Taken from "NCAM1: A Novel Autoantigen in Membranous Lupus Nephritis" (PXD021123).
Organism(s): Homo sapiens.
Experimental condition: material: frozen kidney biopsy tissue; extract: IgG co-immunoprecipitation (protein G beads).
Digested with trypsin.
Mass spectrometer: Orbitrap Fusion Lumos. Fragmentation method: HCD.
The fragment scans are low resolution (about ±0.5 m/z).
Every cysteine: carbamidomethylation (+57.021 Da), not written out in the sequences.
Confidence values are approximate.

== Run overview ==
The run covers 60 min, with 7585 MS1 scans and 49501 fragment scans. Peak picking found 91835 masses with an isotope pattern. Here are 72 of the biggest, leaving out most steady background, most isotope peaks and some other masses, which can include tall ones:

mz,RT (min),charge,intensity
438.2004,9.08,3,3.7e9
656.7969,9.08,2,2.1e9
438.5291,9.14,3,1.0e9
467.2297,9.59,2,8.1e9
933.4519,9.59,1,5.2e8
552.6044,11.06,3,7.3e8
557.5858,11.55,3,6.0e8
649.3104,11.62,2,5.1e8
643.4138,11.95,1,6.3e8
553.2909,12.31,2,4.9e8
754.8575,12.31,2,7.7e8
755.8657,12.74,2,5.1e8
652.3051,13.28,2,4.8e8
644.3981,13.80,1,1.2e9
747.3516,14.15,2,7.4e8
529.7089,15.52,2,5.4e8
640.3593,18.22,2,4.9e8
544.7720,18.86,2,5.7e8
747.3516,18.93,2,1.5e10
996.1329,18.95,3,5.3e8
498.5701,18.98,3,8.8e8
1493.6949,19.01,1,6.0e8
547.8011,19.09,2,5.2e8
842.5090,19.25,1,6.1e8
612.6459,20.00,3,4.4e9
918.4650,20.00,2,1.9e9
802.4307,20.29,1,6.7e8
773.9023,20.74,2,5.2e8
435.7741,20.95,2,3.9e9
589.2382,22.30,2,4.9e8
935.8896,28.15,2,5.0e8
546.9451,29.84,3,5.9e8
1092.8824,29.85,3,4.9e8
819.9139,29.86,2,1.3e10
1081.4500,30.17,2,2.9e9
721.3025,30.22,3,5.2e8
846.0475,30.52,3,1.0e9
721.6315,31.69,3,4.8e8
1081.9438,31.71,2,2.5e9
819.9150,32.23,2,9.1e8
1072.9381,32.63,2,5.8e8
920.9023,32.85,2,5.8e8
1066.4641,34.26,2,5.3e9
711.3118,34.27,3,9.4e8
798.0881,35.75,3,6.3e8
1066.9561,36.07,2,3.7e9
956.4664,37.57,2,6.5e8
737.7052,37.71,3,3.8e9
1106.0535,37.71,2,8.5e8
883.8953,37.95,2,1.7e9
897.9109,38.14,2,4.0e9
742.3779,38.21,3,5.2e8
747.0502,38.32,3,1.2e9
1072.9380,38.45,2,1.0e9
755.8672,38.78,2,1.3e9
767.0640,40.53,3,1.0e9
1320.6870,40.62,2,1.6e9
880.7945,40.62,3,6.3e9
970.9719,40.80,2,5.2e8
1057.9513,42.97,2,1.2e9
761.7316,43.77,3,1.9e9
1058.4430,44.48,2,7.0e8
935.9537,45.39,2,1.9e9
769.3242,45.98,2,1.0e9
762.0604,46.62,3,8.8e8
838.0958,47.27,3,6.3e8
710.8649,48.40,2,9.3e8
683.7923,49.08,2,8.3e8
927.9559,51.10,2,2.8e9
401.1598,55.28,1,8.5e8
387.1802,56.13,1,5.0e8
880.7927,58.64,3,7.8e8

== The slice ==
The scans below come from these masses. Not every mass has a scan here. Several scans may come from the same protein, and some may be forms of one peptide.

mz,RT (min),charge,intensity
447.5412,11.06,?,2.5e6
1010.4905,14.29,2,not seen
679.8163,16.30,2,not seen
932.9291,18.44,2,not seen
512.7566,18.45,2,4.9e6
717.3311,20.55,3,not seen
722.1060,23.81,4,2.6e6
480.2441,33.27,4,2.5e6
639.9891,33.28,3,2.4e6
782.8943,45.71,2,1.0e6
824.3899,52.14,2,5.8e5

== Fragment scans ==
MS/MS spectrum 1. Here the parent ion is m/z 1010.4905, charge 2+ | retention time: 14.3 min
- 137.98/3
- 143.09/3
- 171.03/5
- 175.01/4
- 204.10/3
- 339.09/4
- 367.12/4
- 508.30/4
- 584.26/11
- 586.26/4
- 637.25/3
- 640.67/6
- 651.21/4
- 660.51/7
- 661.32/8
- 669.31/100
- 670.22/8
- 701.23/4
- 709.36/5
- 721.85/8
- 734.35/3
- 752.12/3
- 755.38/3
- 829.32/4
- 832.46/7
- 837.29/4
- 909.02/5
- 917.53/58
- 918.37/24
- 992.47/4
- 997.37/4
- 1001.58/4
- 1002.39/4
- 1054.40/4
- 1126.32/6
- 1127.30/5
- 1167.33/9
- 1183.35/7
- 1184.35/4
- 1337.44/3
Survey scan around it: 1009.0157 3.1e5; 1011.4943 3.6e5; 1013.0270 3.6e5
Fragment ions:
917.53: y19++
832.46: y17++
1183.35: y12+
1126.32: y11+
709.36: b8+
1127.30: y11+ isotope
1001.58: prec-H2O++
837.29: b9+
339.09: b4-H2O+
175.01: y1+
1184.35: y12+ isotope
734.35: y15++
Proposed peptide: GEP(ox)GPVGVQGP(ox)P(ox)GPAGEEGKR
Probability: 20%
Alternative assignments: GEP(ox)GPVGVQGPP(ox)GP(ox)AGEEGKR, 20%

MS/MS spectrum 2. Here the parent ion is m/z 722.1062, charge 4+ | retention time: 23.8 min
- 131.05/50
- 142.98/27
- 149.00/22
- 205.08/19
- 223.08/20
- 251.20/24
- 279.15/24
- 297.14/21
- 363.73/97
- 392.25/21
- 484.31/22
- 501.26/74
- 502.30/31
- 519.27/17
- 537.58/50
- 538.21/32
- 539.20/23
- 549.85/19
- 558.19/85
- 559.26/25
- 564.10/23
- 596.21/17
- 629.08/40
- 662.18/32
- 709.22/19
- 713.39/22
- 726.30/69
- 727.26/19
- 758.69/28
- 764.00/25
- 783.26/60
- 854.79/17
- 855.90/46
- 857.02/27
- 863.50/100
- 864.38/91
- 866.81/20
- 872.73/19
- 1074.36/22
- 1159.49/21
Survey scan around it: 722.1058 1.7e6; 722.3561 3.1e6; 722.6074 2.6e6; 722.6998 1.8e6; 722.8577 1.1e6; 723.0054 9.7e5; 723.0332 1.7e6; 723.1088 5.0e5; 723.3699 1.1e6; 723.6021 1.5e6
Fragment ions:
863.50: b10+
363.73: y8++
558.19: y6+
501.26: y5+
726.30: y8+
783.26: y9+
855.90: y19++
629.08: y7+
502.30: y5+ isotope
142.98: a2+
764.00: y26+++
559.26: y6+ isotope
251.20: y5++
484.31: y11++
713.39: y16++
392.25: y9++
727.26: y8+ isotope
709.22: y8-NH3+
596.21: b7+
Proposed peptide: GLTGPIGPP(ox)GP(ox)AGAP(ox)GDKGESGPSGPAGPTGAR
Probability: 20%
Alternative assignments: GLTGPIGP(ox)P(ox)GPAGAP(ox)GDKGESGPSGPAGPTGAR, 15%

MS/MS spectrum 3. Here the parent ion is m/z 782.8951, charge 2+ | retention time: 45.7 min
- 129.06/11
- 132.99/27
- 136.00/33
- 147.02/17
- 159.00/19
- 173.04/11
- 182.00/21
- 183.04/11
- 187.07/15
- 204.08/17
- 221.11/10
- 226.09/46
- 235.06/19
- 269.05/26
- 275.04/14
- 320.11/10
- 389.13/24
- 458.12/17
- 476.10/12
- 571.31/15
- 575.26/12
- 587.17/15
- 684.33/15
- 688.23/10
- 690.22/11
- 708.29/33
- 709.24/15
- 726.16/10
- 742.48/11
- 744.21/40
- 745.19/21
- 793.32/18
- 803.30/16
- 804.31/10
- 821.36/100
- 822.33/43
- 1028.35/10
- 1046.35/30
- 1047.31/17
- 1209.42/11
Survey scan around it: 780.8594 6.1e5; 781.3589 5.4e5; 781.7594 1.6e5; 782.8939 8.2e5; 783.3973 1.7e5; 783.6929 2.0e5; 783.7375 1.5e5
Fragment ions:
821.36: b8+
822.33: b8+ isotope
744.21: y6+
136.00: Imm-Y
708.29: b7+
1046.35: b10+
269.05: y2+
745.19: y6+ isotope
182.00: y1+
235.06: b2+
1047.31: b10+ isotope
803.30: b8-H2O+
709.24: b7+ isotope
275.04: b3-NH3+
1209.42: b11+
690.22: b7-H2O+
726.16: y6-H2O+
804.31: b8-H2O+ isotope
Proposed peptide: HPGGLFVLPQYSSY
Probability: 99%

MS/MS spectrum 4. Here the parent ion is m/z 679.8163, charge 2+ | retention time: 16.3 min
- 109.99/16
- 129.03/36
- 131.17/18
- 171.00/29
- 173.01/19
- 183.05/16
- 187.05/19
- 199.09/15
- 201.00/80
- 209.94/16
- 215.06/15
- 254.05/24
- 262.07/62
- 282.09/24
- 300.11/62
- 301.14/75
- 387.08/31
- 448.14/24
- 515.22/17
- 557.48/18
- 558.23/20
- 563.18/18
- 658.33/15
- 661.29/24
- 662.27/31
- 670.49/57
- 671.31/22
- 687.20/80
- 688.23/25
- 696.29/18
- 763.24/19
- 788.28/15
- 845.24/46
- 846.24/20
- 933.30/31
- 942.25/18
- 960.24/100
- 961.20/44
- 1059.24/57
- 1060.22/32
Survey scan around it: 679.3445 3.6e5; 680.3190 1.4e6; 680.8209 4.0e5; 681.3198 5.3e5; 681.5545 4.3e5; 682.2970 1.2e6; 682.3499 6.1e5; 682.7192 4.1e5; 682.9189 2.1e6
Fragment ions:
960.24: y9+
201.00: b2+
687.20: y6+
301.14: y3+
300.11: b3+
670.49: prec-H2O++
1059.24: y10+
845.24: y8+
961.20: y9+ isotope
129.03: y1-H2O+
1060.22: y10+ isotope
688.23: y6+ isotope
282.09: b3-H2O+
846.24: y8+ isotope
173.01: a2+
187.05: y2-NH3+
942.25: y9-H2O+
183.05: b2-H2O+
788.28: y7+
Proposed peptide: EAVVDGTPCEPGK
Probability: 99%

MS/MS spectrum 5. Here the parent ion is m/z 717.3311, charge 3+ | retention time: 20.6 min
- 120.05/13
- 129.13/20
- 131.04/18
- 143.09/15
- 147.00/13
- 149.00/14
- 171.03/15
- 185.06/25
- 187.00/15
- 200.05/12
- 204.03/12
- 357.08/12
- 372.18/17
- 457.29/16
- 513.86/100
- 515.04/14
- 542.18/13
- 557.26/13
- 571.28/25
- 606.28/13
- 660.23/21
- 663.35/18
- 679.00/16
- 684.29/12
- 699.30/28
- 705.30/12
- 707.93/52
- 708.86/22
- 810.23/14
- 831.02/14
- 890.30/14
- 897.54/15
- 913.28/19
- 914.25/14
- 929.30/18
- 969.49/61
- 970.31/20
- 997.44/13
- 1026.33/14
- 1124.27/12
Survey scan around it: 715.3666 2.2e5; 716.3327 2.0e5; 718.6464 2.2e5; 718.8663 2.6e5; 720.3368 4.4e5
Fragment ions:
513.86: y11++
913.28: y10+
929.30: b21-H2O++
372.18: y4+
457.29: y10++
187.00: b2+
897.54: y20++
1026.33: y11+
890.30: b20++
147.00: y1+
542.18: y12++
120.05: Imm-F
557.26: y6+
606.28: b7-H2O+
200.05: y2-H2O+
1124.27: b13+
357.08: b4+
Proposed peptide: GEP(ox)GPP(ox)GPAGFAGP(ox)P(ox)GADGQPGAK
Probability: 35%

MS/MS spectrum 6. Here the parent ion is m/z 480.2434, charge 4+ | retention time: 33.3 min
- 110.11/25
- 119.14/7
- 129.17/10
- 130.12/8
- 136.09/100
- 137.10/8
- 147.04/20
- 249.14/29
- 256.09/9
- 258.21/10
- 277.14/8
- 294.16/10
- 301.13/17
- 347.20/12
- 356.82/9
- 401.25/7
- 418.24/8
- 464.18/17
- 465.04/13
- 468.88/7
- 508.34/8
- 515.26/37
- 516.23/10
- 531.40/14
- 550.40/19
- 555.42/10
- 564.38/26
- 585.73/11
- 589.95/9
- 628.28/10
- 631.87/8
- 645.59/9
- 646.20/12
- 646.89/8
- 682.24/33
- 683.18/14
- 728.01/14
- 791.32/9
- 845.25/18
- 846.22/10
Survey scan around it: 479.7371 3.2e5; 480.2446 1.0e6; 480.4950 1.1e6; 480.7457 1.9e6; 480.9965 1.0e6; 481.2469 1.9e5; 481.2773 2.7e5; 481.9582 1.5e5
Fragment ions:
136.09: Imm-Y
515.26: y5+
564.38: b8++
110.11: Imm-H
147.04: y1+
464.18: b3+
728.01: y12++
531.40: y13+++
347.20: y3+
646.20: b9++ or y11++
516.23: y5+ isotope
258.21: y5++
555.42: b8-H2O++
628.28: y6+
791.32: y7+
589.95: y10++
418.24: y4+
508.34: y9++
468.88: b10+++
401.25: y4-NH3+
Proposed peptide: YYHYLYSHYLPASLK
Probability: 99%

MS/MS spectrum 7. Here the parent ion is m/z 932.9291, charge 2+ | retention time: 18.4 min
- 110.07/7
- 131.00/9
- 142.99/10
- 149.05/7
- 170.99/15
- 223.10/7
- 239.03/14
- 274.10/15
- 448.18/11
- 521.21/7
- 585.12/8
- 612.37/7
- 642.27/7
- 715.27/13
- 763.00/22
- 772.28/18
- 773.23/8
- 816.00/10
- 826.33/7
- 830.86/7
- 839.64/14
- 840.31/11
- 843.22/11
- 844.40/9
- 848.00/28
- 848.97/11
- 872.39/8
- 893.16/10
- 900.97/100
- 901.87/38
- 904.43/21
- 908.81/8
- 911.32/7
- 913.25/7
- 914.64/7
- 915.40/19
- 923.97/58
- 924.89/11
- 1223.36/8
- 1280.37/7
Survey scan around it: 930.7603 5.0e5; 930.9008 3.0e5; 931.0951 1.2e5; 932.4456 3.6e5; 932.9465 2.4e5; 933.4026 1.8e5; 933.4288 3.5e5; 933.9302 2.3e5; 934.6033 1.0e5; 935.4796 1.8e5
Fragment ions:
923.97: prec-H2O++
848.00: y18++
763.00: y16++
904.43: y19++
772.28: y8+
170.99: b2+
715.27: y7+
843.22: y9+
448.18: y4+
142.99: a2+
1223.36: y13+
773.23: y8+ isotope
585.12: b6+
642.27: b7+
826.33: y9-NH3+
612.37: y13++
Proposed peptide: GP(ox)P(ox)GPM(ox)GPP(ox)GLAGPP(ox)GESGR
Probability: 20%
Alternative assignments: GP(ox)P(ox)GP(ox)MGPP(ox)GLAGPP(ox)GESGR, 15%

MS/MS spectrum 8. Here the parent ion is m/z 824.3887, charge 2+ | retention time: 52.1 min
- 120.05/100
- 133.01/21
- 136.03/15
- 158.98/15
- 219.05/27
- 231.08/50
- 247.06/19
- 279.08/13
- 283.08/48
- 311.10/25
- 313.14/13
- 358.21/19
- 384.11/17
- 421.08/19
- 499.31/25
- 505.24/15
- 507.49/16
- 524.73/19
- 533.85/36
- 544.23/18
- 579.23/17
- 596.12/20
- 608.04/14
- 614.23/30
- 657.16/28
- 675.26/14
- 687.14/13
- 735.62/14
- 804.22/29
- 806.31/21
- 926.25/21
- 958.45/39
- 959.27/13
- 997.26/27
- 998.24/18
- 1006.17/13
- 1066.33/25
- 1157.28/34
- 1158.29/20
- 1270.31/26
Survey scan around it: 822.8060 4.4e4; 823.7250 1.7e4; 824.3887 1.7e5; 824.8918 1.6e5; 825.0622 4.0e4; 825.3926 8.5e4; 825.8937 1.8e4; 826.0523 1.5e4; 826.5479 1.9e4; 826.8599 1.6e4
Fragment ions:
231.08: y2+
283.08: a2+
1157.28: b10+
614.23: b5+
997.26: b9+
1270.31: b11+
499.31: b4+
311.10: b2+
926.25: b8+
596.12: b5-H2O+
1158.29: b10+ isotope
998.24: b9+ isotope
384.11: a3+
136.03: Imm-Y
Proposed peptide: FYTSDPSQACLFVL
Probability: 99%

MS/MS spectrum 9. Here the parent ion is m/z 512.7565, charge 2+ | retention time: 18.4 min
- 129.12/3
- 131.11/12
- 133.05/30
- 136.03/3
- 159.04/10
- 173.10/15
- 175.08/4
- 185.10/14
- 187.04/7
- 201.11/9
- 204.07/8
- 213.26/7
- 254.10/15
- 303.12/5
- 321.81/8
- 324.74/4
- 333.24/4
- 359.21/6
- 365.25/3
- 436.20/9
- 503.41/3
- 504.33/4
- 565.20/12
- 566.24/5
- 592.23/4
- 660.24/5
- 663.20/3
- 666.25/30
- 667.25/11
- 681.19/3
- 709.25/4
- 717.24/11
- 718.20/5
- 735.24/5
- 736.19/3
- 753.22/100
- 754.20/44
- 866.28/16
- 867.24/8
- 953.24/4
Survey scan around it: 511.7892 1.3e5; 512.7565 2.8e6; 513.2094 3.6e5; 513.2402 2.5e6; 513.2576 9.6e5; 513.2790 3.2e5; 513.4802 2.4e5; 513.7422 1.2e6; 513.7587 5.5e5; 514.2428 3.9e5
Fragment ions:
753.22: y6+
754.20: y6+ isotope
666.25: y5+
866.28: y7+
254.10: b3-H2O+
131.11: a2+
565.20: y4+
667.25: y5+ isotope
159.04: b2+
436.20: y3+
867.24: y7+ isotope
359.21: b4+
566.24: y4+ isotope
735.24: y6-H2O+
175.08: y1+
Proposed peptide: ASISTENFR
Probability: 99%

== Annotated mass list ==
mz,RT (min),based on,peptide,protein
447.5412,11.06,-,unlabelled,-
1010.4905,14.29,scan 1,GEP(ox)GPVGVQGP(ox)P(ox)GPAGEEGKR (only a guess),"COL1A1, if the peptide is right"
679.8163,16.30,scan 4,EAVVDGTPCEPGK,PAPLN
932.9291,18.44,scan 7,GP(ox)P(ox)GPM(ox)GPP(ox)GLAGPP(ox)GESGR (only a guess),"COL1A1, if the peptide is right"
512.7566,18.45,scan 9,ASISTENFR,EXT1
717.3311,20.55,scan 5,GEP(ox)GPP(ox)GPAGFAGP(ox)P(ox)GADGQPGAK (only a guess),"COL1A1, if the peptide is right"
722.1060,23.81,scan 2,GLTGPIGPP(ox)GP(ox)AGAP(ox)GDKGESGPSGPAGPTGAR (only a guess),"COL1A1, if the peptide is right"
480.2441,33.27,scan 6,YYHYLYSHYLPASLK,EXT1
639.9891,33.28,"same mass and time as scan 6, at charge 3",YYHYLYSHYLPASLK,EXT1
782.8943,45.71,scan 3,HPGGLFVLPQYSSY,EXT1
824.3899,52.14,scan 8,FYTSDPSQACLFVL,EXT1

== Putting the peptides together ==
- Scans 3, 6, 8 and 9: 4 peptides of Exostosin-1 (EXT1, Q16394). These scans cover residues 143-156, 219-227, 448-461 and 629-643 of its 746 residues.